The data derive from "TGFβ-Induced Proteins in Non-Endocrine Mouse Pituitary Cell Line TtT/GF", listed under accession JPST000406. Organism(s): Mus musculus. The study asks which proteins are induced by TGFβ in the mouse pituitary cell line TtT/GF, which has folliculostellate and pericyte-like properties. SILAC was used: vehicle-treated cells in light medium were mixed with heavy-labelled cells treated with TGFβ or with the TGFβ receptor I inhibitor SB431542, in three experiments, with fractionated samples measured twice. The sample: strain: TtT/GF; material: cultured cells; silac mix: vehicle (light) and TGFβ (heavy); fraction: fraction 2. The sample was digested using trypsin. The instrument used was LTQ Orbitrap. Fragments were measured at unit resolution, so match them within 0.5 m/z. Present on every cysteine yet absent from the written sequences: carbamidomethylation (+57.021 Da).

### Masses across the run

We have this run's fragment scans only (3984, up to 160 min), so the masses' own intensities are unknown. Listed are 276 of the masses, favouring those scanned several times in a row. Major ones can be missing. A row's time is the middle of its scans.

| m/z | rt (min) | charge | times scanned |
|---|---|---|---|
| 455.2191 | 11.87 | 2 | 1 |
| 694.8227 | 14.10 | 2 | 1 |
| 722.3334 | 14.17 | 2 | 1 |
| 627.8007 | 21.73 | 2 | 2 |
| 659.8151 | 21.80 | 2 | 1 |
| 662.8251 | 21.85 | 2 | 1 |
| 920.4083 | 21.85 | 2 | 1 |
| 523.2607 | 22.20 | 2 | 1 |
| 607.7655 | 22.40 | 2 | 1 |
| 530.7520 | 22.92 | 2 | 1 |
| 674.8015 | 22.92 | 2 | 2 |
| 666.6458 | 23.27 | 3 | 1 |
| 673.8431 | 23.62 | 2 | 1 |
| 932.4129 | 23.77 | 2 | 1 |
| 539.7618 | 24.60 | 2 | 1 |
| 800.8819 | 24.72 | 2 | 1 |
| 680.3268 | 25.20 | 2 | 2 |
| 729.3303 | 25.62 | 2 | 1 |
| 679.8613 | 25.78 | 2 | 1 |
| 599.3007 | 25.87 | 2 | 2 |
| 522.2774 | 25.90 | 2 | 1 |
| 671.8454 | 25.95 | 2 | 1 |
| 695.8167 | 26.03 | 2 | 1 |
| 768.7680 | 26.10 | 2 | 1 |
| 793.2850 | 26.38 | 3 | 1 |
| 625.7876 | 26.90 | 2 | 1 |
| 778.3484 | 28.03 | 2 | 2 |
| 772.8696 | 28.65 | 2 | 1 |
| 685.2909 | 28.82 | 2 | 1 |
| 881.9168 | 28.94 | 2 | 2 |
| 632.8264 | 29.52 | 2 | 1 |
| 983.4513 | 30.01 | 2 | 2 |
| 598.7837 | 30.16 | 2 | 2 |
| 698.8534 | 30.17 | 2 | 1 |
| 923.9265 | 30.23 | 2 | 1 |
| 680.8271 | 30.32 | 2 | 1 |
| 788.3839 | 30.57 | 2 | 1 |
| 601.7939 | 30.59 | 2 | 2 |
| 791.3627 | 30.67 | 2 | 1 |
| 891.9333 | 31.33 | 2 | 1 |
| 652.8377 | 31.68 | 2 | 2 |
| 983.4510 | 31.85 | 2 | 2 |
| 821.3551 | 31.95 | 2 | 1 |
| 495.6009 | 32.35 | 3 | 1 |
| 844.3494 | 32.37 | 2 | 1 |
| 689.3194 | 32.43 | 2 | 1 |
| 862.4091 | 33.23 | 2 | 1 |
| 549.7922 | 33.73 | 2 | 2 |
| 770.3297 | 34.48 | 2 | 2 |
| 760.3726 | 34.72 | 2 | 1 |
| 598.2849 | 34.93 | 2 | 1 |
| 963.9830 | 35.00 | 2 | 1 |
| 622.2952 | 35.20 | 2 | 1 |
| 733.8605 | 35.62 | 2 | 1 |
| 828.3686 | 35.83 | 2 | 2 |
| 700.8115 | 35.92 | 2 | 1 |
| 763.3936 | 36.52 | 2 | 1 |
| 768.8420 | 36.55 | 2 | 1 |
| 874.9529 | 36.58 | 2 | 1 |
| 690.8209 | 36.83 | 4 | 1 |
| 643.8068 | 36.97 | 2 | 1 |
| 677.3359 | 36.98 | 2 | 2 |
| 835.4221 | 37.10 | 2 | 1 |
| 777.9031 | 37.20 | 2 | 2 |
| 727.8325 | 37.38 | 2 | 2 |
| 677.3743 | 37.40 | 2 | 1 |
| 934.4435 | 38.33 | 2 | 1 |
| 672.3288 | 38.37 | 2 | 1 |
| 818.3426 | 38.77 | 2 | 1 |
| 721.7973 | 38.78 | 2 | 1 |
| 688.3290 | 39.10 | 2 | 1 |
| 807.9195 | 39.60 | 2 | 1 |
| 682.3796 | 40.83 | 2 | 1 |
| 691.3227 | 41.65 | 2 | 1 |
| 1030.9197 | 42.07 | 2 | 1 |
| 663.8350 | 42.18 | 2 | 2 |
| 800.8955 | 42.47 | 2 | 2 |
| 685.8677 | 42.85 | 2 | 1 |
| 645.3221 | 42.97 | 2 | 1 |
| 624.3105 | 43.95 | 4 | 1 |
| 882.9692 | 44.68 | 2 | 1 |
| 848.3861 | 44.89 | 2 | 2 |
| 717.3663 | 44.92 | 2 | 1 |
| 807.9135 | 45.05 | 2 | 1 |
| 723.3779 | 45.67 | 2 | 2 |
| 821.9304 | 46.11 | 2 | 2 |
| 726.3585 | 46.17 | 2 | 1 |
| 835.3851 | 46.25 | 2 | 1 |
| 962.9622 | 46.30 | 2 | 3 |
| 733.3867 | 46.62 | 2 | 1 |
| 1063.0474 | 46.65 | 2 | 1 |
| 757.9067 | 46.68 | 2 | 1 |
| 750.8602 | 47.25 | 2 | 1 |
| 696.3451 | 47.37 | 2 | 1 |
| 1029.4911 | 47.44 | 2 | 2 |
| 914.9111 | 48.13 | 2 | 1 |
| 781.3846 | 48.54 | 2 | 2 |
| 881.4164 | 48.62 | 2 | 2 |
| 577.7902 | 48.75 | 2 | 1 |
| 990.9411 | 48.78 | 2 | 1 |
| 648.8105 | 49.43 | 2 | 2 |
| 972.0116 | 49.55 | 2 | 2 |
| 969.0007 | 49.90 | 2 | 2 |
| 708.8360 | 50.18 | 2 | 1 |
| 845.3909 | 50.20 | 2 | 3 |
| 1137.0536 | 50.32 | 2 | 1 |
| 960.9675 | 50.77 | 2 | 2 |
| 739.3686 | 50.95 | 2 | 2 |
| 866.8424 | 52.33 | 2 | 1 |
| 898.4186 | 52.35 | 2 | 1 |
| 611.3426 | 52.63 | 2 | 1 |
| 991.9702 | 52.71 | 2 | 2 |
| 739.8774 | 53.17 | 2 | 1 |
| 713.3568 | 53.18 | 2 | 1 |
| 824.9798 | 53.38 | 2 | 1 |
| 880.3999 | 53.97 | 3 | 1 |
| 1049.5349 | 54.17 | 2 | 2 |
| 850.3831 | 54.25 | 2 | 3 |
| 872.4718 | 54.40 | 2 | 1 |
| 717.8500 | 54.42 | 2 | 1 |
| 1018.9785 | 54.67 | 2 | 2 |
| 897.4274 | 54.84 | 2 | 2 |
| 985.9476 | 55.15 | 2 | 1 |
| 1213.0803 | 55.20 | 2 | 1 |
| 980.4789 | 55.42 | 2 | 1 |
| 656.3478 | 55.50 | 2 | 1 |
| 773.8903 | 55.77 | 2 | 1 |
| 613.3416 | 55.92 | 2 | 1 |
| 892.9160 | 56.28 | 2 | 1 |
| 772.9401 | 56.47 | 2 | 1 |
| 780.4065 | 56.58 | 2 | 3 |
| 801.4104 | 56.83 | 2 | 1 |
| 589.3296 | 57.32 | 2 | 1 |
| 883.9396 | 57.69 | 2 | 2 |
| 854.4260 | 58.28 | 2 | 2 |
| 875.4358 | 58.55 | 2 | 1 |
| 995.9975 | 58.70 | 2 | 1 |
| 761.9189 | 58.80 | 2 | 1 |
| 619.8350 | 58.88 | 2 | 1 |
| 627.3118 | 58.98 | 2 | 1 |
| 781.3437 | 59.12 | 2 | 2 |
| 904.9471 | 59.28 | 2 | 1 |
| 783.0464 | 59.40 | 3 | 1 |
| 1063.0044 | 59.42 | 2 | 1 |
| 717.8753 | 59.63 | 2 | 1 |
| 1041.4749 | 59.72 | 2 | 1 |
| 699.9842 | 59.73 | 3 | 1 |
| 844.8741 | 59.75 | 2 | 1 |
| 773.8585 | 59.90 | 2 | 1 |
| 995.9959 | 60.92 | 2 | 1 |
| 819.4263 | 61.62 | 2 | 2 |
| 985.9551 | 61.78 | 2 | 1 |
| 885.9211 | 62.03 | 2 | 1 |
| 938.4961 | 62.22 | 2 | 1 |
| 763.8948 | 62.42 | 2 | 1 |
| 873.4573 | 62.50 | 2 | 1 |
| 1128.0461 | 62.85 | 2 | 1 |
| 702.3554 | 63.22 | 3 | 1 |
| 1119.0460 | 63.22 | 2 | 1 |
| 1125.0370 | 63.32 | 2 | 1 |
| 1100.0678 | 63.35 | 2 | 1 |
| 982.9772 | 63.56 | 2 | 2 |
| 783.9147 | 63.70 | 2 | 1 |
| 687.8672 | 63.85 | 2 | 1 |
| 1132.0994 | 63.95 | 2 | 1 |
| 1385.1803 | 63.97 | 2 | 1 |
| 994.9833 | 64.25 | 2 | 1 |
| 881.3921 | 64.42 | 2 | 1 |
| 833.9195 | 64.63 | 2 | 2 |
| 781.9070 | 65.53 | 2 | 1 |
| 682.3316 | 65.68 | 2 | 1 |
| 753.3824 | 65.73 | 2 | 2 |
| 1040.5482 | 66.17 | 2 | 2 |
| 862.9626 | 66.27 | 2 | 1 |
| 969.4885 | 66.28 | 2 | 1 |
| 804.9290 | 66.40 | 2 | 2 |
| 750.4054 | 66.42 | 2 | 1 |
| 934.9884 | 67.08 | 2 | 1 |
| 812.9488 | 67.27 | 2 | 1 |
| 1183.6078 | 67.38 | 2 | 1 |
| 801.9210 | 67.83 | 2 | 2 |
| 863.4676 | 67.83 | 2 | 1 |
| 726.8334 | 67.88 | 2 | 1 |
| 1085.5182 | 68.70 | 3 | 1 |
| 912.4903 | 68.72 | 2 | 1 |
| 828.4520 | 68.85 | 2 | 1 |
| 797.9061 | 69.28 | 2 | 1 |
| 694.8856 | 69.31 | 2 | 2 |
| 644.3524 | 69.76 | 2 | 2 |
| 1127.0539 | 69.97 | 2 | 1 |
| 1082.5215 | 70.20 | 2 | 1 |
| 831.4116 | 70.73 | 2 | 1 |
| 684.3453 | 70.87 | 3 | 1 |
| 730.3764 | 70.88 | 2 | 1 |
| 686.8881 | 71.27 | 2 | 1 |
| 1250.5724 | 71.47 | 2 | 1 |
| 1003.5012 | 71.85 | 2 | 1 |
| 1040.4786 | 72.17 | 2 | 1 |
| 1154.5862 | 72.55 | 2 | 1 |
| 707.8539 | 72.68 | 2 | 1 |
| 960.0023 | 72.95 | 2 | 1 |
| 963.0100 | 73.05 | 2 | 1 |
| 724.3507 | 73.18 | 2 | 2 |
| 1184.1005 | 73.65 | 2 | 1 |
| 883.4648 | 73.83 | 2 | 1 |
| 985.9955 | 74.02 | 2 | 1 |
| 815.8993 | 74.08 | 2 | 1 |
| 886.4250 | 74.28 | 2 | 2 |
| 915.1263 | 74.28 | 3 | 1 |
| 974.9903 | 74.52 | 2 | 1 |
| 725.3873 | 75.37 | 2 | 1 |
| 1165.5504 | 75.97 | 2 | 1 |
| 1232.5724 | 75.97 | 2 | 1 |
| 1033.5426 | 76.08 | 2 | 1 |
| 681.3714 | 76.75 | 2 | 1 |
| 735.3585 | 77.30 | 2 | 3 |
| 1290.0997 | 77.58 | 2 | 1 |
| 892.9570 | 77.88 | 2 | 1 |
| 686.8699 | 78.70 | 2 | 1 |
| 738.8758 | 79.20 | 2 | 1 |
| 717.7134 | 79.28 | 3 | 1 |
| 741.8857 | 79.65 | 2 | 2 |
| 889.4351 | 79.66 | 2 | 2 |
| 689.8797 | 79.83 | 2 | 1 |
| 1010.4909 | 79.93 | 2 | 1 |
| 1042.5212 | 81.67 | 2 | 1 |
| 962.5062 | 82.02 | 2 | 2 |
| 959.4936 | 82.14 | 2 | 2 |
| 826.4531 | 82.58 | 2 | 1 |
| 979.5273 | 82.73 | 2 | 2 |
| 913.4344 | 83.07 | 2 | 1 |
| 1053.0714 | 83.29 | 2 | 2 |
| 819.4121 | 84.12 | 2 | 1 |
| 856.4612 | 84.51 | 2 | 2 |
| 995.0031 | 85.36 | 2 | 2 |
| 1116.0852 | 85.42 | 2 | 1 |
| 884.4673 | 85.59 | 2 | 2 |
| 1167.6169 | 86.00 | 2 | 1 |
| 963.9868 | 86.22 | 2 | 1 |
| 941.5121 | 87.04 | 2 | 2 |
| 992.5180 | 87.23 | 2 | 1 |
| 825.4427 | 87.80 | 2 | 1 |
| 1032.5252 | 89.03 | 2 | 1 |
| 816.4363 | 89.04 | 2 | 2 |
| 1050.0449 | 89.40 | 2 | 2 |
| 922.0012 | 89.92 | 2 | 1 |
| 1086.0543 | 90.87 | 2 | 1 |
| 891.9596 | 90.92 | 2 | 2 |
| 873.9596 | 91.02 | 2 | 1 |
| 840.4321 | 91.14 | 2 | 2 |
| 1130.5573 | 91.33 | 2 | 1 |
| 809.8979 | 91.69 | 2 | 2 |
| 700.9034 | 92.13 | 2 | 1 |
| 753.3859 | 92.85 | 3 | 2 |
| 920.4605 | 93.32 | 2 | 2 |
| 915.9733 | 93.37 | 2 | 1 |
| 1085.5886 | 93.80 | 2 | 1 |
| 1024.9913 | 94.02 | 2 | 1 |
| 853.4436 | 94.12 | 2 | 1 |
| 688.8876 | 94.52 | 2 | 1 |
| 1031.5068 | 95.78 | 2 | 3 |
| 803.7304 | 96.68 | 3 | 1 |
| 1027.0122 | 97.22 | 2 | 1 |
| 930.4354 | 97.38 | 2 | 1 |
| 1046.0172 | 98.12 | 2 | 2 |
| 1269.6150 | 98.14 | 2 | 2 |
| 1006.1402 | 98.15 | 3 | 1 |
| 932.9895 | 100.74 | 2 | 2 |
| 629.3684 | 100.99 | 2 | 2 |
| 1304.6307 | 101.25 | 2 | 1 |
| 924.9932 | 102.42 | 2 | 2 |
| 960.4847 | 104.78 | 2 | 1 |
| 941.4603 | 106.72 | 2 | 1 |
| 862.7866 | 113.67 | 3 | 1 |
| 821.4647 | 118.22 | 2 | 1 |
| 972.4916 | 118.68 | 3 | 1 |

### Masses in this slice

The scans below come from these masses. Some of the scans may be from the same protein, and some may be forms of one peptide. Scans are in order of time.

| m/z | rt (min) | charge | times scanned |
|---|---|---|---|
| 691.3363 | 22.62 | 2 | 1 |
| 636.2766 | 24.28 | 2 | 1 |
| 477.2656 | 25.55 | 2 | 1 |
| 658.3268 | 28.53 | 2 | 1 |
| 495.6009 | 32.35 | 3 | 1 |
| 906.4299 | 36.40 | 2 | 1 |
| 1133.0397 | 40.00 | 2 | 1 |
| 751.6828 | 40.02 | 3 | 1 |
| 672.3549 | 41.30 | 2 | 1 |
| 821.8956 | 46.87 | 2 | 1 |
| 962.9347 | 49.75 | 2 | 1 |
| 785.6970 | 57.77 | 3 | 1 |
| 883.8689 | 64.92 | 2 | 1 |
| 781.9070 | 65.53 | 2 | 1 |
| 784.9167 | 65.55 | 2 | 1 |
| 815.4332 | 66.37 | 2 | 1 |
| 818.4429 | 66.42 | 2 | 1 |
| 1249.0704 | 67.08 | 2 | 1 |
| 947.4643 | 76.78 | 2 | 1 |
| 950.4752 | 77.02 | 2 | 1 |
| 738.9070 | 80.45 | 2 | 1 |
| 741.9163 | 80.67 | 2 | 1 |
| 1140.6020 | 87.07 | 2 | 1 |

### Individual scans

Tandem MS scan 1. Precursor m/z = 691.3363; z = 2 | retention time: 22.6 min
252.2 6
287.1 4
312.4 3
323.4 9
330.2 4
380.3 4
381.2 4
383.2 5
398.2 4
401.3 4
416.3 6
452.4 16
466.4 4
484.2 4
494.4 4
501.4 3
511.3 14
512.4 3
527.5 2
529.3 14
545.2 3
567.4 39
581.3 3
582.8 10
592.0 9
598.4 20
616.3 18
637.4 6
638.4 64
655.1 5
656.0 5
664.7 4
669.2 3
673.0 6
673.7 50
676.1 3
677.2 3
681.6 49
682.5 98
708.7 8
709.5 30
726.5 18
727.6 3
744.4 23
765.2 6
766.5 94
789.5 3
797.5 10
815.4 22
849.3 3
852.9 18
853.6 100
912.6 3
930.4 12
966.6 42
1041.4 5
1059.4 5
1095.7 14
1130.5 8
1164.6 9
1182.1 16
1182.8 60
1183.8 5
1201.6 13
Explained peaks:
  252.2 y2 +AR[Label:13C(6)]
  323.4 y3 +A
  452.4 y4 +E
  567.4 y5 +D
  638.4 y6 +A
  709.5 y7 +A
  766.5 y8 +G
  853.6 y9 +S
  966.6 y10 +L
  1095.7 y11 +E
  1182.8 y12 +S
  592.0 y12²⁺
  287.1 b3 +AQS
  416.3 b4 +E
  529.3 b5 +L
  616.3 b6 +S
  673.7 b7 +G
  744.4 b8 +A
  815.4 b9 +A
  930.4 b10 +D
  1059.4 b11 +E
  1130.5 b12 +A
  1201.6 b13 +A
  1164.6 y12-H2O
  582.8 y12-H2O²⁺
  398.2 b4-H2O
  511.3 b5-H2O
  598.4 b6-H2O
  726.5 b8-H2O
  797.5 b9-H2O
  912.6 b10-H2O
  1041.4 b11-H2O
  501.4 a5
  682.5 prec-H2O²⁺
  727.6 b8-H2O M+1
  1183.8 y12 M+1
Shortlist:
1. AQSELSGAADEAAR[Label:13C(6)] (high, 99%)
Source protein: ATP synthase F(1) complex subunit delta, mitochondrial (Atp5f1d, Q9D3D9)

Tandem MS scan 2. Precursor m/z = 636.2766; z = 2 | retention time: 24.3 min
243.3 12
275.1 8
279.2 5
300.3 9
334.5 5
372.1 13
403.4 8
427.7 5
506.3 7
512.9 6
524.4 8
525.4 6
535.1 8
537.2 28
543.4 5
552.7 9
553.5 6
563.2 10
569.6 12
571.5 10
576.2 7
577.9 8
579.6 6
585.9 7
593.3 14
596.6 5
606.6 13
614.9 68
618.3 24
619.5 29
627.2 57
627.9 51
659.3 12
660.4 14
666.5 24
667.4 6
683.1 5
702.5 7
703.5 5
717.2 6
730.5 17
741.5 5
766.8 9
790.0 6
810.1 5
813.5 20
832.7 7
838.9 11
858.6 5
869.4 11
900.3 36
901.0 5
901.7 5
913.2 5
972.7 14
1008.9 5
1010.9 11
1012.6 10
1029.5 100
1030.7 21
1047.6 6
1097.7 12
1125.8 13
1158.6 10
Explained peaks:
  537.2 y4
  666.5 y5 +E
  813.5 y6 +F
  900.3 y7 +S
  1029.5 y8 +E
  1158.6 y9 +E
  243.3 b2 +IE
  372.1 b3 +E
  606.6 b5 +SF
  627.2 prec-H2O²⁺
  667.4 y5 M+1
Shortlist:
1. IEESFETCEK (high, 99%)
Source protein: Tyrosine-protein kinase Fer (Fer, P70451)

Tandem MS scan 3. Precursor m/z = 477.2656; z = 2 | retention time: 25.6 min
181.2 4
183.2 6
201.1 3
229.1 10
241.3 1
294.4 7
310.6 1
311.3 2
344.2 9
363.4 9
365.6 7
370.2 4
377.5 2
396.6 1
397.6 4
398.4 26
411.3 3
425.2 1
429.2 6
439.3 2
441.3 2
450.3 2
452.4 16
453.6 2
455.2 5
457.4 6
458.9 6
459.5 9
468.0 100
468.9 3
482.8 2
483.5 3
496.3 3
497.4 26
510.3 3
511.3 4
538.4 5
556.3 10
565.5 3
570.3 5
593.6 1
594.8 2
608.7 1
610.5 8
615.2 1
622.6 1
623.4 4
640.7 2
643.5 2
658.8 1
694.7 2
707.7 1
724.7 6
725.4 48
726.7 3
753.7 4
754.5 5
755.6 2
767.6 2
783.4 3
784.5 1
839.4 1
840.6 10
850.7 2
Explained peaks:
  311.3 y3 +TGK[Label:13C(6)]
  398.4 y4 +S
  497.4 y5 +V
  610.5 y6 +L
  725.4 y7 +D
  363.4 y7²⁺
  840.6 y8 +D
  229.1 b2 +LD
  344.2 b3 +D
  457.4 b4 +L
  556.3 b5 +V
  439.3 b4-H2O
  538.4 b5-H2O
  783.4 b8-H2O
  201.1 a2
  468.0 prec-H2O²⁺
  784.5 b8-H2O M+1
Shortlist:
1. LDDLVSTGK[Label:13C(6)] (high, 99%)
Source protein: ATP-dependent RNA helicase DDX1 (Ddx1, Q91VR5)

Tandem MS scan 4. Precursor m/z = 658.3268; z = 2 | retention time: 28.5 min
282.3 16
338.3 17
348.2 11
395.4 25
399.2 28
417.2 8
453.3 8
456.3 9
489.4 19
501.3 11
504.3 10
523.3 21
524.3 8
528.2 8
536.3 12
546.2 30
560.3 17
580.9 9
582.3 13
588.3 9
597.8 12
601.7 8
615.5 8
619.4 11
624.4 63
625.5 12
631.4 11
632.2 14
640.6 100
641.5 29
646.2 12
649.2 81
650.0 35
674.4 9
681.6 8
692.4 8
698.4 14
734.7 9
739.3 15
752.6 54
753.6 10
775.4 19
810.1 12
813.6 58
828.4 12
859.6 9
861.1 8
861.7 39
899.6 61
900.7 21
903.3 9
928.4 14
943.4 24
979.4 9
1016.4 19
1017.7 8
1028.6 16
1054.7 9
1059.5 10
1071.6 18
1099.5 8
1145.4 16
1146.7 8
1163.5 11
Explained peaks:
  282.3 y2 +EK[Label:13C(6)]
  395.4 y3 +L
  523.3 y4 +Q
  624.4 y5 +T
  752.6 y6 +Q
  899.6 y7 +F
  1028.6 y8 +E
  1099.5 y9 +A
  417.2 b4
  692.4 b6 +FQ
  1163.5 b10
  399.2 b4-H2O
  546.2 b5-H2O
  674.4 b6-H2O
  775.4 b7-H2O
  649.2 prec-H2O²⁺
  524.3 y4 M+1
  625.5 y5 M+1
  753.6 y6 M+1
  900.7 y7 M+1
Shortlist:
1. ESAEFQTQLEK[Label:13C(6)] (high, 99%)
Source protein: Nucleoprotein TPR (Tpr, F6ZDS4)

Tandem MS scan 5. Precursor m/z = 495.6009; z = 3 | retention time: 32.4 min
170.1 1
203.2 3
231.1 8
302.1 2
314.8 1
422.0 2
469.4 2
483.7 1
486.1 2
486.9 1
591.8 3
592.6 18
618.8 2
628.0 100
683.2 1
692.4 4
Explained peaks:
  422.0 y7²⁺
  592.6 y10²⁺ +PED
  628.0 y11²⁺ +A
  692.4 y12²⁺ +E
  231.1 b2 +TE
  302.1 b3 +A
  486.1 b9²⁺
  203.2 a2
Shortlist:
1. TEAPEDVDLDLK[Label:13C(6)]K[Label:13C(6)] (fairly high, 90%)
Source protein: LIM domain and actin-binding protein 1 (Lima1, Q9ERG0)

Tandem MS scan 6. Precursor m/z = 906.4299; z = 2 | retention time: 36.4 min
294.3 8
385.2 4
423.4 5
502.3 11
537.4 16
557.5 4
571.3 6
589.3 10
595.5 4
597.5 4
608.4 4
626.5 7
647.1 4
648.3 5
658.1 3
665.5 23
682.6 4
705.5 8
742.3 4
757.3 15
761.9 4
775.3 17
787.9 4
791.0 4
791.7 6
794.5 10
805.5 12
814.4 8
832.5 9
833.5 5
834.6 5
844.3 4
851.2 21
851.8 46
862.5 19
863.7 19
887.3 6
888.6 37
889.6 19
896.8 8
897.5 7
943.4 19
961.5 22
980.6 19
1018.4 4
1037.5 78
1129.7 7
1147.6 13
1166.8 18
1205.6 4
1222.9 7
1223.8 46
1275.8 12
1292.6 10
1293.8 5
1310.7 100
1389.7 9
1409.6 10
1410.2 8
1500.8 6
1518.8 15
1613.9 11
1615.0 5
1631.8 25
Explained peaks:
  294.3 y2 +IR[Label:13C(6)]
  423.4 y3 +E
  537.4 y4 +N
  665.5 y5 +Q
  794.5 y6 +E
  980.6 y8 +EG
  1037.5 y9 +G
  1166.8 y10 +E
  1223.8 y11 +G
  1310.7 y12 +S
  1409.6 y13 +V
  705.5 y13²⁺
  761.9 y14²⁺ +L
  805.5 y15²⁺ +S
  502.3 b5
  589.3 b6 +S
  775.3 b8 +GE
  832.5 b9 +G
  961.5 b10 +E
  1018.4 b11 +G
  1147.6 b12 +E
  1275.8 b13 +Q
  1389.7 b14 +N
  1518.8 b15 +E
  1631.8 b16 +I
  1205.6 y11-H2O
  1292.6 y12-H2O
  385.2 b4-H2O
  571.3 b6-H2O
  814.4 b9-H2O
  1129.7 b12-H2O
  1500.8 b15-H2O
  1613.9 b16-H2O
  1293.8 y12-H2O M+1
  1615.0 b16-H2O M+1
Shortlist:
1. AMSLVSGEGEGEQNEIR[Label:13C(6)] (high, 99%)
Source protein: Inositol 1,4,5-trisphosphate-gated calcium channel ITPR3 (Itpr3, P70227)

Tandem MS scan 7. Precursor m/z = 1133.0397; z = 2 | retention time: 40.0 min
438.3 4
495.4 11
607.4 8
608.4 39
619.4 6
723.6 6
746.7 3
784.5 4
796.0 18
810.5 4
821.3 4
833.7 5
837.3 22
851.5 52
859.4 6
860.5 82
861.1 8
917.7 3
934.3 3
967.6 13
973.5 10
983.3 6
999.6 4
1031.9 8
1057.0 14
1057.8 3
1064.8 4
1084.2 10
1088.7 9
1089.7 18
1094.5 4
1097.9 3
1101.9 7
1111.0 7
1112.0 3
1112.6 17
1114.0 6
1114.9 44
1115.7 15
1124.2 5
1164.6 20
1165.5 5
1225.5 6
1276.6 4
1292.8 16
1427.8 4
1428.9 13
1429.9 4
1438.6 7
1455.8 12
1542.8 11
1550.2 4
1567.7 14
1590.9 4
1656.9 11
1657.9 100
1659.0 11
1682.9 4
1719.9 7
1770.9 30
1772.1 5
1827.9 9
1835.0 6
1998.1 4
Explained peaks:
  438.3 y4
  495.4 y5 +G
  608.4 y6 +I
  723.6 y7 +D
  810.5 y8 +S
  973.5 y9 +Y
  1428.9 y13
  1590.9 y14 +R[Label:13C(6)]
  796.0 y14²⁺
  1719.9 y15 +E
  860.5 y15²⁺
  1835.0 y16 +D
  967.6 y17²⁺ +V
  1031.9 y18²⁺ +E
  1097.9 y19²⁺ +M
  837.3 b7
  1164.6 b10 +PTE
  1292.8 b11 +Q
  1455.8 b12 +Y
  1542.8 b13 +S
  1657.9 b14 +D
  1770.9 b15 +I
  1827.9 b16 +G
  1998.1 b18 +GL
  999.6 b18²⁺
  1057.0 b19²⁺ +D
  851.5 y15-H2O²⁺
  1088.7 y19-H2O²⁺
  917.7 b8-NH3
  1438.6 b12-NH3
  1427.8 a12
  1124.2 prec-H2O²⁺
  1165.5 b10 M+1
  1429.9 y13 M+1
  1659.0 b14 M+1
  1772.1 b15 M+1
Shortlist:
1. AMEVDER[Label:13C(6)]PTEQYSDIGGLDK[Label:13C(6)] (high, 99%)
Source protein: 26S proteasome regulatory subunit 6A (Psmc3, O88685)

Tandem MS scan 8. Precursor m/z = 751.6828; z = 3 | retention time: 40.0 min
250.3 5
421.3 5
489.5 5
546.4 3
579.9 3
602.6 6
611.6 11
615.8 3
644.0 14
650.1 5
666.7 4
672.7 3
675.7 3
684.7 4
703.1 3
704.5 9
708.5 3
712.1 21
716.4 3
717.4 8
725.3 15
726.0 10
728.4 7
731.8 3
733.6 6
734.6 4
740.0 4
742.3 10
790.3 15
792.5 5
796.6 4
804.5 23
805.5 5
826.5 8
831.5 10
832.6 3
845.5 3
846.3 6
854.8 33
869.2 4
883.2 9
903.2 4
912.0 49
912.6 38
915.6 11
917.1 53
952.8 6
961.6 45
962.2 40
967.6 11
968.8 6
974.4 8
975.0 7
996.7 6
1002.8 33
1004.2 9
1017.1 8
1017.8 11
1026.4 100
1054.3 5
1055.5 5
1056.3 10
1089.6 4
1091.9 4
Compared with scan 7, this peptide measures about 12.04 Da lighter. Moved by the same mass, divided by the ion's charge: that scan's y14²⁺ to 790.3, y15²⁺ to 854.8, y17²⁺ to 961.6.
Explained peaks:
  717.4 y7
  804.5 y8 +S
  967.6 y9 +Y
  712.1 y13²⁺
  790.3 y14²⁺ +R
  854.8 y15²⁺ +E
  961.6 y17²⁺ +VD
  1026.4 y18²⁺ +E
  546.4 b5
  831.5 b7 +ER
  579.9 b10²⁺ +PTE
  644.0 b11²⁺ +Q
  725.3 b12²⁺ +Y
  826.5 b14²⁺ +SD
  883.2 b15²⁺ +I
  996.7 b18²⁺ +GGL
  1054.3 b19²⁺ +D
  1017.1 y18-H2O²⁺
  805.5 y8 M+1
  832.6 b7 M+1
  968.8 y9 M+1
Shortlist:
1. AMEVDERPTEQYSDIGGLDK (high, 99%)
Source protein: 26S proteasome regulatory subunit 6A (Psmc3, O88685)

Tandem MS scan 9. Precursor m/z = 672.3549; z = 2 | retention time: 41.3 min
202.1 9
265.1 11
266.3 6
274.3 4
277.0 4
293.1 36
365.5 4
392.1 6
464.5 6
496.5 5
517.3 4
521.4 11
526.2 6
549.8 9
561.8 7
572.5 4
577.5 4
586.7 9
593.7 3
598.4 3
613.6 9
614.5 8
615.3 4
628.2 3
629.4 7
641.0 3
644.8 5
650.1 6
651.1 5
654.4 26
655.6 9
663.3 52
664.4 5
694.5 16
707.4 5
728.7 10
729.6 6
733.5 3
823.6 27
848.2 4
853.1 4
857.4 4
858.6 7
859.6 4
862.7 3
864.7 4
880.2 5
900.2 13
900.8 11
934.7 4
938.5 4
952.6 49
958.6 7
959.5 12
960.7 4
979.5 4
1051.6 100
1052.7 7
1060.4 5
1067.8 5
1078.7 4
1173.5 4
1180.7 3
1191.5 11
Explained peaks:
  365.5 y3 +VIK[Label:13C(6)]
  464.5 y4 +V
  694.5 y6 +TE
  823.6 y7 +E
  952.6 y8 +E
  1051.6 y9 +V
  1180.7 y10 +E
  293.1 b2 +YE
  521.4 b4 +VE
  979.5 b8
  1078.7 b9 +V
  1191.5 b10 +I
  934.7 y8-H2O
  733.5 b6-H2O
  1060.4 b9-H2O
  1173.5 b10-H2O
  265.1 a2
  663.3 prec-H2O²⁺
  1052.7 y9 M+1
Shortlist:
1. YEVEETEVVIK[Label:13C(6)] (high, 99%)
Source protein: Caldesmon 1 (Cald1, E9QA15)

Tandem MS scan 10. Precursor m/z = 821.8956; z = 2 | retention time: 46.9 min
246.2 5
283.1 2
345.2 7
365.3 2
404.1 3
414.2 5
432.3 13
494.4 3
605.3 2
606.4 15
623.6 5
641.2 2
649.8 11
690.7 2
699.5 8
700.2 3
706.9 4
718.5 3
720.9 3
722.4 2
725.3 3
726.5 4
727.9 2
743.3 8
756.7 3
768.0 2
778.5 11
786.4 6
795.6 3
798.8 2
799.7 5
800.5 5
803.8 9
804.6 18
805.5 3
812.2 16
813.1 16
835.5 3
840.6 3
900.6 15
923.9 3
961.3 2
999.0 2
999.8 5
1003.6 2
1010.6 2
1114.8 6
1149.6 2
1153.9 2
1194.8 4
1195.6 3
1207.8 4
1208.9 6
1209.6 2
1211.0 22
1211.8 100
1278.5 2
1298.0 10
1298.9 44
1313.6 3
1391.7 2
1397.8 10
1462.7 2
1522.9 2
Explained peaks:
  365.3 y3 +LAR[Label:13C(6)]
  494.4 y4 +E
  623.6 y5 +E
  786.4 y6 +Y
  900.6 y7 +N
  999.8 y8 +V
  1114.8 y9 +D
  1211.8 y10 +P
  1298.9 y11 +S
  649.8 y11²⁺
  1397.8 y12 +V
  699.5 y12²⁺
  756.7 y13²⁺ +N
  246.2 b2 +MN
  345.2 b3 +V
  432.3 b4 +S
  743.3 b7 +PDV
  1149.6 b10 +NYE
  1391.7 b12 +EL
  1462.7 b13 +A
  1194.8 y10-NH3
  414.2 b4-H2O
  725.3 b7-H2O
  726.5 b7-NH3
  840.6 b8-NH3
  1003.6 b9-NH3
  606.4 y5-NH3 or y10²⁺
  1195.6 y10-NH3 M+1
Shortlist:
1. MNVSPDVNYEELAR[Label:13C(6)] (high, 99%)
Source protein: 26S proteasome regulatory subunit 6A (Psmc3, O88685)

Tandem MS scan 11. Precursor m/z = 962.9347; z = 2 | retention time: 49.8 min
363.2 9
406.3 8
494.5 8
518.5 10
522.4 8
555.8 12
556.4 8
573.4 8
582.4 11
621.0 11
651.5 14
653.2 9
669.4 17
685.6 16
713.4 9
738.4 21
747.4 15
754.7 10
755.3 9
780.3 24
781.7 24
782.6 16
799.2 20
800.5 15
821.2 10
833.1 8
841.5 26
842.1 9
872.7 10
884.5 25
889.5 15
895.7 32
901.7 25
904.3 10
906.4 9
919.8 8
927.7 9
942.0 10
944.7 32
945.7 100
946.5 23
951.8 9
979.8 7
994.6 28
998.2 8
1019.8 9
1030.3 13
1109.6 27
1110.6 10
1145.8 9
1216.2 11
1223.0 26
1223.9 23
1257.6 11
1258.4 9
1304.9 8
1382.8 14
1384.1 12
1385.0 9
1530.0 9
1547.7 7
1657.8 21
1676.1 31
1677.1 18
Explained peaks:
  651.5 y5
  780.3 y6 +E
  895.7 y7 +D
  994.6 y8 +V
  1109.6 y9 +D
  1223.0 y10 +L
  1382.8 y11 +C
  841.5 y14²⁺ +NGQ
  1547.7 b13
  1676.1 b14 +Q
  1257.6 b11-NH3
  1657.8 b14-H2O
  1110.6 y9 M+1
  1223.9 y10 M+1
  1258.4 b11-NH3 M+1
  1677.1 b14 M+1
Shortlist:
1. GWNGQCLDVDECLQPK[Label:13C(6)] (high, 99%)
Source protein: Latent-transforming growth factor beta-binding protein 1 (Ltbp1, Q8CG19)

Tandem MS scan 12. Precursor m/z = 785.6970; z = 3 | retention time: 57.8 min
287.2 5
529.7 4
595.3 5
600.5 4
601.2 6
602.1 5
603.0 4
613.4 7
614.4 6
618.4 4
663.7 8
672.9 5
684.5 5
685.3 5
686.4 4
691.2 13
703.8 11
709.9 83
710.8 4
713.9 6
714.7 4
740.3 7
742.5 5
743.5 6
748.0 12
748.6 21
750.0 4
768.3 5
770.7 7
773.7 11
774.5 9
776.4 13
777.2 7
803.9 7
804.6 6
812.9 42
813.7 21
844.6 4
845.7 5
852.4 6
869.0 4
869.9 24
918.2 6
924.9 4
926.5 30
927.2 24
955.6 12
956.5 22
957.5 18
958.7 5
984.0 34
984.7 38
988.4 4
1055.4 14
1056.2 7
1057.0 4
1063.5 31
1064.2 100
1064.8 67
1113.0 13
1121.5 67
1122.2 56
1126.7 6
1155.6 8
Explained peaks:
  287.2 y2 +K[Label:13C(6)]K[Label:13C(6)]
  613.4 y6
  684.5 y12²⁺
  748.6 y13²⁺ +Q
  812.9 y14²⁺ +E
  869.9 y15²⁺ +L
  984.0 y17²⁺ +DN
  1064.2 y18²⁺ +C
  709.9 y18³⁺
  1121.5 y19²⁺ +D
  988.4 b8
  595.3 y6-H2O
  601.2 b5-NH3
  926.5 y9 or y16²⁺
  1055.4 y18-NH3²⁺ or y18-H2O²⁺
  1113.0 y19-NH3²⁺ or y19-H2O²⁺
Shortlist:
1. IDCDNLEQYFMQQGGGPDK[Label:13C(6)]K[Label:13C(6)] (high, 99%)
Source protein: ATP-dependent RNA helicase DDX1 (Ddx1, Q91VR5)

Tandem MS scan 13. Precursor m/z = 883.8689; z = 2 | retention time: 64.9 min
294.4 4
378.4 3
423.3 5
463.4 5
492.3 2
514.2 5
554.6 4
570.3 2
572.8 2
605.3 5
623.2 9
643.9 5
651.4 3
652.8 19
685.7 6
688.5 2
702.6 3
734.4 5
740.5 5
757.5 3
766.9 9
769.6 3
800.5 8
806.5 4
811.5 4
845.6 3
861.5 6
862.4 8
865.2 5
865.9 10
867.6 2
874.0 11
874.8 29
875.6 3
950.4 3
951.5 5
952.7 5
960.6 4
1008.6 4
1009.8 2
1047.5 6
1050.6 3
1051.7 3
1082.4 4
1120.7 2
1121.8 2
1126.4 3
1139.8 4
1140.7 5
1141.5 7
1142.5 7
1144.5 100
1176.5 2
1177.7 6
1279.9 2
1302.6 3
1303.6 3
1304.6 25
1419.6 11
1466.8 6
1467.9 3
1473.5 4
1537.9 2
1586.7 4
Explained peaks:
  294.4 y2 +LR[Label:13C(6)]
  423.3 y3 +E
  554.6 y4 +M
  800.5 y6 +DM
  960.6 y7 +C
  1047.5 y8 +S
  1144.5 y9 +P
  572.8 y9²⁺
  1304.6 y10 +C
  652.8 y10²⁺
  1419.6 y11 +D
  766.9 y12²⁺ +L
  463.4 b4
  623.2 b5 +C
  1082.4 b9
  1473.5 b12 +MME
  1586.7 b13 +L
  605.3 b5-H2O
  874.8 prec-H2O²⁺
Shortlist:
1. FSLDCPSCDMMELR[Label:13C(6)] (high, 99%)
Source protein: Cell division cycle and apoptosis regulator protein 1 (Ccar1, Q8CH18)

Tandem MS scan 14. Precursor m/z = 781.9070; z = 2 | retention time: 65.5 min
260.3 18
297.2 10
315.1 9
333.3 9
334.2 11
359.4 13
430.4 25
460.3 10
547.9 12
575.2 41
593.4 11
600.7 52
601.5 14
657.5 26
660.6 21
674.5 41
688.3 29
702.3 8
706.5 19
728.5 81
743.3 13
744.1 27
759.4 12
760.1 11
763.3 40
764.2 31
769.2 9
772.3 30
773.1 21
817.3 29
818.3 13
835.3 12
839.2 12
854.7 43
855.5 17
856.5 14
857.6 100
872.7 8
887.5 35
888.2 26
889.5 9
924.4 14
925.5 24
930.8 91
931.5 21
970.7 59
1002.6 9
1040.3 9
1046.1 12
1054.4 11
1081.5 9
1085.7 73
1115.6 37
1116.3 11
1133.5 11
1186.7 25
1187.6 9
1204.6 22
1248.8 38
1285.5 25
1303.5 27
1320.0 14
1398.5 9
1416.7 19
Explained peaks:
  260.3 y2 +LK
  359.4 y3 +V
  430.4 y4 +A
  657.5 y6 +NL
  728.5 y7 +A
  857.6 y8 +E
  970.7 y9 +L
  1085.7 y10 +D
  1248.8 y11 +Y
  660.6 y12²⁺ +A
  315.1 b3 +ENA
  593.4 b5 +YD
  835.3 b7 +LE
  1133.5 b10 +ANL
  1204.6 b11 +A
  1416.7 b13 +VL
  297.2 b3-H2O
  460.3 b4-H2O
  575.2 b5-H2O
  688.3 b6-H2O
  817.3 b7-H2O
  889.5 b8-NH3
  1002.6 b9-H2O
  1115.6 b10-H2O
  1186.7 b11-H2O
  818.3 b7-H2O M+1
Shortlist:
1. ENAYDLEANLAVLK (high, 99%)
Source protein: Eukaryotic translation initiation factor 3 subunit K (Eif3k, Q9DBZ5)

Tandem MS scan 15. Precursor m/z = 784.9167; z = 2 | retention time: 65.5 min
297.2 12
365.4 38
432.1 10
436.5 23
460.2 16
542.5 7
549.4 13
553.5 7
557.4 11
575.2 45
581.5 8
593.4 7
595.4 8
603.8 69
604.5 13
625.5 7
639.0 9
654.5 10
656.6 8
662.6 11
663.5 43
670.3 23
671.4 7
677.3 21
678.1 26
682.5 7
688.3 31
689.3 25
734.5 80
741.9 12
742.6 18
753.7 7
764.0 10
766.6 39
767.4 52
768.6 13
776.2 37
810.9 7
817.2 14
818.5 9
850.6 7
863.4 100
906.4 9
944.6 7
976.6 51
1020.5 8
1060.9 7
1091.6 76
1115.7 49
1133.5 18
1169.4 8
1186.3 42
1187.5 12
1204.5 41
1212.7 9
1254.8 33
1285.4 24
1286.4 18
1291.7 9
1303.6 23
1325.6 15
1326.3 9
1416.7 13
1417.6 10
Compared with scan 14, the neutral mass is about 6.02 Da heavier. Shared peaks include that scan's b5, b10, b11 and b13. Shifted by that mass: scan 14's y3 to 365.4, y4 to 436.5, y6 to 663.5, y7 to 734.5, y8 to 863.4.
Explained peaks:
  365.4 y3 +VLK[Label:13C(6)]
  436.5 y4 +A
  549.4 y5 +L
  663.5 y6 +N
  734.5 y7 +A
  863.4 y8 +E
  976.6 y9 +L
  1091.6 y10 +D
  1254.8 y11 +Y
  1325.6 y12 +A
  593.4 b5
  906.4 b8 +LEA
  1020.5 b9 +N
  1133.5 b10 +L
  1204.5 b11 +A
  1303.6 b12 +V
  1416.7 b13 +L
  654.5 y12-H2O²⁺
  297.2 b3-H2O
  460.2 b4-H2O
  575.2 b5-H2O
  688.3 b6-H2O
  818.5 b7-NH3
  776.2 prec-H2O²⁺
  1417.6 b13 M+1
Shortlist:
1. ENAYDLEANLAVLK[Label:13C(6)] (high, 99%)
Source protein: Eukaryotic translation initiation factor 3 subunit K (Eif3k, Q9DBZ5)

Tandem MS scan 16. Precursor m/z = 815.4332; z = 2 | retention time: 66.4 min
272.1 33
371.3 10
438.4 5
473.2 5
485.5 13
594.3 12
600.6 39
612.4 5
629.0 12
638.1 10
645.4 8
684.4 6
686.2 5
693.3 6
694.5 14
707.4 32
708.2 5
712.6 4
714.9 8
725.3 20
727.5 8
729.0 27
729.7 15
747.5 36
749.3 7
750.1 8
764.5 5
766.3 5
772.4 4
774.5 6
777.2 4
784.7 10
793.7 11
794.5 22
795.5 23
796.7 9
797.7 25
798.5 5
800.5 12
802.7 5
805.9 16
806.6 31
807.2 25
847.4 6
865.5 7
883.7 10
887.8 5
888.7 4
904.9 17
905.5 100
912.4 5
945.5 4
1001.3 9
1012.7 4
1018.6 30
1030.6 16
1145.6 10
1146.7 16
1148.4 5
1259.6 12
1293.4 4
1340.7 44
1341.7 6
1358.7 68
Explained peaks:
  272.1 y2 +PR
  371.3 y3 +V
  485.5 y4 +N
  600.6 y5 +D
  747.5 y6 +F
  905.5 y8 +SA
  1018.6 y9 +I
  1146.7 y10 +Q
  638.1 y11²⁺ +Q
  694.5 y12²⁺ +L
  612.4 b5
  725.3 b6 +I
  883.7 b8 +SA
  1030.6 b9 +F
  1145.6 b10 +D
  1259.6 b11 +N
  1358.7 b12 +V
  800.5 y7-H2O
  629.0 y11-H2O²⁺
  594.3 b5-H2O
  707.4 b6-H2O
  794.5 b7-H2O
  795.5 b7-NH3
  865.5 b8-H2O
  1012.7 b9-H2O
  1340.7 b12-H2O
  806.6 prec-H2O²⁺
  796.7 b7-NH3 M+1
Shortlist:
1. ELLQQISAFDNVPR (high, 99%)
Source protein: Cell growth-regulating nucleolar protein (Lyar, Q08288)

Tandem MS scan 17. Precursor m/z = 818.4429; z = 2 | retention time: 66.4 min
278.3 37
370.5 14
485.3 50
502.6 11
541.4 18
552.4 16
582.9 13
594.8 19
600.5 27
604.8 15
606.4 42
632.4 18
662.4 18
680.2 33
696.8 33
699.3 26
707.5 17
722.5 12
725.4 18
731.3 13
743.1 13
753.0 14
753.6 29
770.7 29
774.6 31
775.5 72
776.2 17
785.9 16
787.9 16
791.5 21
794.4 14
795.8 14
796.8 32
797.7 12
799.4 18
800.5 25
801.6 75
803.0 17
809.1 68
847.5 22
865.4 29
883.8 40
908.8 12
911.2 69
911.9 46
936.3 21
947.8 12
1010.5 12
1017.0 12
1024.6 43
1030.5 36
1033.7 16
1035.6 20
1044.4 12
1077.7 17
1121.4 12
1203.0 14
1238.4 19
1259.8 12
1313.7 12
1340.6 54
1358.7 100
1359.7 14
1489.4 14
Compared with scan 16, this peptide measures about 6.02 Da heavier. The peaks in common include scan 16's b6, b8, b9, b11 and b12. Moved by the same mass: that scan's y2 to 278.3, y5 to 606.4, y6 to 753.6, y8 to 911.9, y9 to 1024.6.
Explained peaks:
  278.3 y2 +PR[Label:13C(6)]
  606.4 y5 +DNV
  753.6 y6 +F
  911.9 y8 +SA
  1024.6 y9 +I
  725.4 b6
  883.8 b8 +SA
  1030.5 b9 +F
  1259.8 b11 +DN
  1358.7 b12 +V
  707.5 b6-H2O
  794.4 b7-H2O
  865.4 b8-H2O
  809.1 prec-H2O²⁺
  1359.7 b12 M+1
Shortlist:
1. ELLQQISAFDNVPR[Label:13C(6)] (medium, 80%)
2. something else (very low, 20%)
Source protein: Cell growth-regulating nucleolar protein (Lyar, Q08288), if the peptide is right

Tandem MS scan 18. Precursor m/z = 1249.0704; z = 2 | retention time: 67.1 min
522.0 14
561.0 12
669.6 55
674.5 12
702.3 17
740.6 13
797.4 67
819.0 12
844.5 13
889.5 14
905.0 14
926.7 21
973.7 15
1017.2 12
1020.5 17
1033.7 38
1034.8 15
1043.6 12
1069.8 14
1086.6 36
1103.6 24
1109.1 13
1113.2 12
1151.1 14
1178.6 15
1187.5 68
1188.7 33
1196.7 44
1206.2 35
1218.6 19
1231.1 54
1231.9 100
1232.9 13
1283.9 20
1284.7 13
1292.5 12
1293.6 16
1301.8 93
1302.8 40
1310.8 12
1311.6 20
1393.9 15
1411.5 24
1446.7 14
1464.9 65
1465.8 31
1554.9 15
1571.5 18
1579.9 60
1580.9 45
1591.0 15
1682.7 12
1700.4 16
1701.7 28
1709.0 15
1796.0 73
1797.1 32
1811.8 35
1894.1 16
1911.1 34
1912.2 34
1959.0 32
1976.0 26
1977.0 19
Explained peaks:
  669.6 y6
  740.6 y7 +A
  797.4 y8 +G
  926.7 y9 +E
  1086.6 y10 +C
  1187.5 y11 +T
  1301.8 y12 +N
  1464.9 y13 +Y
  1579.9 y14 +D
  1709.0 y15 +E
  1796.0 y16 +S
  1911.1 y17 +D
  702.3 b6
  1033.7 b9 +SED
  1196.7 b10 +Y
  1310.8 b11 +N
  1411.5 b12 +T
  1571.5 b13 +C
  1976.0 b17
  1283.9 y12-H2O
  1178.6 b10-H2O
  1293.6 b11-NH3
  1554.9 b13-NH3
  1811.8 b16-NH3
  674.5 a6
  1034.8 b9 M+1
  1188.7 y11 M+1
  1284.7 y12-H2O M+1
  1302.8 y12 M+1
  1465.8 y13 M+1
  1580.9 y14 M+1
  1797.1 y16 M+1
  1912.2 y17 M+1
  1977.0 b17 M+1
Shortlist:
1. LCSLLDSEDYNTCEGAFGALQK[Label:13C(6)] (high, 99%)
Source protein: Transportin-1 (Tnpo1, Q8BFY9)

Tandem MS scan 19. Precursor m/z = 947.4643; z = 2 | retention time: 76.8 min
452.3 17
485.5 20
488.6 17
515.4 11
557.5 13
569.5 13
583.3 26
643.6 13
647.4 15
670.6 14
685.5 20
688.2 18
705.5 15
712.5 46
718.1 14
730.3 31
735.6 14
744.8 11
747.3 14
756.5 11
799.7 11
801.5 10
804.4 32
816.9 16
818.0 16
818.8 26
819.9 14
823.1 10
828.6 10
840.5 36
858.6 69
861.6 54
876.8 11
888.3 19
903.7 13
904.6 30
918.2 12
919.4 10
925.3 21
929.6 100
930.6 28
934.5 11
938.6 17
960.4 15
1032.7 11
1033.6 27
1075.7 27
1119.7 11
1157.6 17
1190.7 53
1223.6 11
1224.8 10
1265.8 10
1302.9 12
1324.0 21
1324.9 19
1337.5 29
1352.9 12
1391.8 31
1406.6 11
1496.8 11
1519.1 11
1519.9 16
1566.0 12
Explained peaks:
  485.5 y5
  804.4 y8 +TFA
  861.6 y9 +G
  1075.7 y11 +DV
  1190.7 y12 +D
  1337.5 y13 +F
  1566.0 y15 +DL
  557.5 b5
  934.5 b8 +FDD
  1033.6 b9 +V
  1496.8 b14
  685.5 y7-H2O
  801.5 b7-H2O
  1391.8 b13-H2O
  938.6 prec-H2O²⁺
Shortlist:
1. SQLDLFDDVGTFASGPPK (high, 99%)
Source protein: ADP-ribosylation factor GTPase-activating protein 2 (Arfgap2, Q99K28)

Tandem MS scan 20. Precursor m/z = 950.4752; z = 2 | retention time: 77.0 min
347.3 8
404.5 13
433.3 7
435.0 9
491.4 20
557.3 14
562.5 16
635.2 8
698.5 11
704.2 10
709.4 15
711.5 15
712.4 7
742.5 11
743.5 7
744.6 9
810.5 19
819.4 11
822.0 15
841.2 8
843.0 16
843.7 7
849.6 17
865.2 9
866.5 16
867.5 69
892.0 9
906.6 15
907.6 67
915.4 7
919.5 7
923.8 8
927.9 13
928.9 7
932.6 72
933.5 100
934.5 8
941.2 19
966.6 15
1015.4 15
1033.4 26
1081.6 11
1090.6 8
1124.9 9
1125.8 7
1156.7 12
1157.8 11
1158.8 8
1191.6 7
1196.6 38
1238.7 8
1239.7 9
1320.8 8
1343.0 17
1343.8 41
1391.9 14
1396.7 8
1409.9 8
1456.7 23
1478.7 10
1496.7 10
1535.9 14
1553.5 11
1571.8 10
Relative to scan 19, this peptide measures about 6.02 Da heavier. The peaks in common include scan 19's b5, b9 and b14. Moved by the same mass: scan 19's y5 to 491.4, y8 to 810.5, y9 to 867.5, y11 to 1081.6, y12 to 1196.6.
Explained peaks:
  347.3 y3 +PPK[Label:13C(6)]
  404.5 y4 +G
  491.4 y5 +S
  562.5 y6 +A
  709.4 y7 +F
  810.5 y8 +T
  867.5 y9 +G
  966.6 y10 +V
  1081.6 y11 +D
  1196.6 y12 +D
  1343.8 y13 +F
  1456.7 y14 +L
  1571.8 y15 +D
  843.0 y16²⁺ +L
  557.3 b5
  704.2 b6 +F
  819.4 b7 +D
  1033.4 b9 +DV
  1090.6 b10 +G
  1191.6 b11 +T
  1409.9 b13 +FA
  1496.7 b14 +S
  849.6 y9-H2O
  1015.4 b9-H2O
  1478.7 b14-H2O
  1535.9 b15-H2O
  906.6 a8
Shortlist:
1. SQLDLFDDVGTFASGPPK[Label:13C(6)] (high, 99%)
Source protein: ADP-ribosylation factor GTPase-activating protein 2 (Arfgap2, Q99K28)

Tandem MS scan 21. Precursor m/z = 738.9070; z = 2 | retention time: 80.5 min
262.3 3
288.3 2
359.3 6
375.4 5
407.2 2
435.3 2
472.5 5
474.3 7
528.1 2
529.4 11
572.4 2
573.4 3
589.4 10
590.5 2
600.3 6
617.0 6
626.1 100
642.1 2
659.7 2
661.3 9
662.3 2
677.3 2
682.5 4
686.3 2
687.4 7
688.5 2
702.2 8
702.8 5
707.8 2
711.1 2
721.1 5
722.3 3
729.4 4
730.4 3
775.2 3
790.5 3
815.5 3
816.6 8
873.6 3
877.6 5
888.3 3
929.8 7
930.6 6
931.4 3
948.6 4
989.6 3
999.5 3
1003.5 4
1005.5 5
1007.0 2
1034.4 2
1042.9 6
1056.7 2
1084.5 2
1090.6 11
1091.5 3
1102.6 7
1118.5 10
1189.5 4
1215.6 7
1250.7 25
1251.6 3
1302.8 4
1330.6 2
Explained peaks:
  288.3 y2 +LR
  359.3 y3 +A
  472.5 y4 +I
  529.4 y5 +G
  600.3 y6 +A
  687.4 y7 +S
  816.6 y8 +E
  435.3 b4
  661.3 b6 +LL
  790.5 b7 +E
  877.6 b8 +S
  948.6 b9 +A
  1005.5 b10 +G
  1118.5 b11 +I
  1189.5 b12 +A
  1302.8 b13 +L
  1090.6 a11
  662.3 b6 M+1
  688.5 y7 M+1
Shortlist:
1. DYGVLLESAGIALR (high, 99%)
Source protein: Thioredoxin-dependent peroxide reductase, mitochondrial (Prdx3, P20108)

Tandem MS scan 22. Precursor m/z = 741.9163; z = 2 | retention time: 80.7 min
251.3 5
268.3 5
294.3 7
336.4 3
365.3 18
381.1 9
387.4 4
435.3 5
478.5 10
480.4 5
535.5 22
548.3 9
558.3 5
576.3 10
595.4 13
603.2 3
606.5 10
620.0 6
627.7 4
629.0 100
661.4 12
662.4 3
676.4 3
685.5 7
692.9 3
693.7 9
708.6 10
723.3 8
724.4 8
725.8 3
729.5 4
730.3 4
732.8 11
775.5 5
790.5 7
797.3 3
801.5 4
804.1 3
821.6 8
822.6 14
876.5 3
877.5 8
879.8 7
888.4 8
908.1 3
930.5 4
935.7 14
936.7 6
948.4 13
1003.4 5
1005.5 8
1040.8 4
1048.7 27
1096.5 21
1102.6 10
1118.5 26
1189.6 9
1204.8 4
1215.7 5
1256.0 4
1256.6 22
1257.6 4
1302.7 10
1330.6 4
Against scan 21, the neutral mass is about 6.02 Da heavier. Recurring here: that scan's b6, b7, b8, b9, b10, b11, b12 and b13. Shifted by that mass: that scan's y2 to 294.3, y3 to 365.3, y4 to 478.5, y5 to 535.5, y6 to 606.5.
Explained peaks:
  294.3 y2 +LR[Label:13C(6)]
  365.3 y3 +A
  478.5 y4 +I
  535.5 y5 +G
  606.5 y6 +A
  693.7 y7 +S
  822.6 y8 +E
  935.7 y9 +L
  1048.7 y10 +L
  1204.8 y12 +GV
  336.4 b3 +DYG
  435.3 b4 +V
  548.3 b5 +L
  661.4 b6 +L
  790.5 b7 +E
  877.5 b8 +S
  948.4 b9 +A
  1005.5 b10 +G
  1118.5 b11 +I
  1189.6 b12 +A
  1302.7 b13 +L
  676.4 y7-NH3
  930.5 b9-H2O
  251.3 a2
  732.8 prec-H2O²⁺
  662.4 b6 M+1
  936.7 y9 M+1
Shortlist:
1. DYGVLLESAGIALR[Label:13C(6)] (high, 99%)
Source protein: Thioredoxin-dependent peroxide reductase, mitochondrial (Prdx3, P20108)

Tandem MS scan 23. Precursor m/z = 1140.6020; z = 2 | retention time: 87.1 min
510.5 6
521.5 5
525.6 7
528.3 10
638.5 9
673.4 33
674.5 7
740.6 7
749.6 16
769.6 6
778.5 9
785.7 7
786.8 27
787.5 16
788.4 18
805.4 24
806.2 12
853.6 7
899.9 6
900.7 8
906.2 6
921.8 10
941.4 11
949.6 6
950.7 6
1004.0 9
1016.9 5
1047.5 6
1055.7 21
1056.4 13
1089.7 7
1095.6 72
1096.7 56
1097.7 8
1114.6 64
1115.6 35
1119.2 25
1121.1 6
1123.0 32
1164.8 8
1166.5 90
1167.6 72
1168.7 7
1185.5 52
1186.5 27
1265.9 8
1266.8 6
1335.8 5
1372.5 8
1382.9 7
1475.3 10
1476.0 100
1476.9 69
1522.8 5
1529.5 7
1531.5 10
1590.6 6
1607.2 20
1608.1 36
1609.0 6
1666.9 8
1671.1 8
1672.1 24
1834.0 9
Explained peaks:
  673.4 y5
  786.8 y6 +L
  1095.6 y9 +PVI
  1166.5 y10 +A
  1265.9 y11 +V
  1476.0 y13 +PL
  1607.2 y14 +M
  805.4 b7
  1114.6 b10 +PLV
  1185.5 b11 +A
  1608.1 b15
  1834.0 b17 +PE
  769.6 y6-NH3
  528.3 b5-H2O
  787.5 b7-H2O
  788.4 b7-NH3
  806.2 b7 M+1
  1096.7 y9 M+1
  1115.6 b10 M+1
  1167.6 y10 M+1
  1186.5 b11 M+1
  1266.8 y11 M+1
  1476.9 y13 M+1
  1609.0 b15 M+1
Shortlist:
1. EVTDTQMPLVAPVILPEMYK[Label:13C(6)] (fairly high, 90%)
Source protein: Importin-9 (Ipo9, Q91YE6)

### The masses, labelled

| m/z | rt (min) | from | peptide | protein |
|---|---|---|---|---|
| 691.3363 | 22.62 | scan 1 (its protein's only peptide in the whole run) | AQSELSGAADEAAR[Label:13C(6)] | Atp5f1d (rests on one peptide) |
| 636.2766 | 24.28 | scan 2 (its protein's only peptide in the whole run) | IEESFETCEK | Fer (rests on one peptide) |
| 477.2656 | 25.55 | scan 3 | LDDLVSTGK[Label:13C(6)] | Ddx1 |
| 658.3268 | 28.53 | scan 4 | ESAEFQTQLEK[Label:13C(6)] | Tpr |
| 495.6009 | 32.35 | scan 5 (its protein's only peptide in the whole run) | TEAPEDVDLDLK[Label:13C(6)]K[Label:13C(6)] | Lima1 (rests on one peptide) |
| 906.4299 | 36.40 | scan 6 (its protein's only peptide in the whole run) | AMSLVSGEGEGEQNEIR[Label:13C(6)] | Itpr3 (rests on one peptide) |
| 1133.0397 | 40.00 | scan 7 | AMEVDER[Label:13C(6)]PTEQYSDIGGLDK[Label:13C(6)] | Psmc3 |
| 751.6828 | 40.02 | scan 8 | AMEVDERPTEQYSDIGGLDK | Psmc3 |
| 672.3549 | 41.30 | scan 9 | YEVEETEVVIK[Label:13C(6)] | Cald1 |
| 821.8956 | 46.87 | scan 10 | MNVSPDVNYEELAR[Label:13C(6)] | Psmc3 |
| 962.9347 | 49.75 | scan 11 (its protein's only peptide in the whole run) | GWNGQCLDVDECLQPK[Label:13C(6)] | Ltbp1 (rests on one peptide) |
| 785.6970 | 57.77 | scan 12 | IDCDNLEQYFMQQGGGPDK[Label:13C(6)]K[Label:13C(6)] | Ddx1 |
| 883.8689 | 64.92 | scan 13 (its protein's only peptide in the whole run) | FSLDCPSCDMMELR[Label:13C(6)] | Ccar1 (rests on one peptide) |
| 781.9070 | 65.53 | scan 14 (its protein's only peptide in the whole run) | ENAYDLEANLAVLK | Eif3k (rests on one peptide) |
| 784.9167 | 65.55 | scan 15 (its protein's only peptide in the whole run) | ENAYDLEANLAVLK[Label:13C(6)] | Eif3k (rests on one peptide) |
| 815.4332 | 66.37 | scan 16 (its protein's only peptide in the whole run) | ELLQQISAFDNVPR | Lyar (rests on one peptide) |
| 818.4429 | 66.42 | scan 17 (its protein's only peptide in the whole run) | ELLQQISAFDNVPR[Label:13C(6)] (uncertain) | Lyar, if the peptide is right (rests on one peptide) |
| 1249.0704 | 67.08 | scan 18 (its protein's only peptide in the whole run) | LCSLLDSEDYNTCEGAFGALQK[Label:13C(6)] | Tnpo1 (rests on one peptide) |
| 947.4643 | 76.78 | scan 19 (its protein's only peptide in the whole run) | SQLDLFDDVGTFASGPPK | Arfgap2 (rests on one peptide) |
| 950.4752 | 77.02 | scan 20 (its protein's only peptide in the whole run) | SQLDLFDDVGTFASGPPK[Label:13C(6)] | Arfgap2 (rests on one peptide) |
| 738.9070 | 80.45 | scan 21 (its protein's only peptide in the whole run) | DYGVLLESAGIALR | Prdx3 (rests on one peptide) |
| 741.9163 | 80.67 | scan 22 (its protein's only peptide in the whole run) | DYGVLLESAGIALR[Label:13C(6)] | Prdx3 (rests on one peptide) |
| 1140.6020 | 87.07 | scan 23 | EVTDTQMPLVAPVILPEMYK[Label:13C(6)] | Ipo9 |

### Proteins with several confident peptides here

- Scans 3 and 12: 2 peptides of ATP-dependent RNA helicase DDX1 (Ddx1, Q91VR5). These scans cover residues 350-358 and 517-536 of its 740 residues.
- Scans 7, 8 and 10: 2 peptides of 26S proteasome regulatory subunit 6A (Psmc3, O88685). These scans cover residues 177-196 and 376-389 of its 442 residues.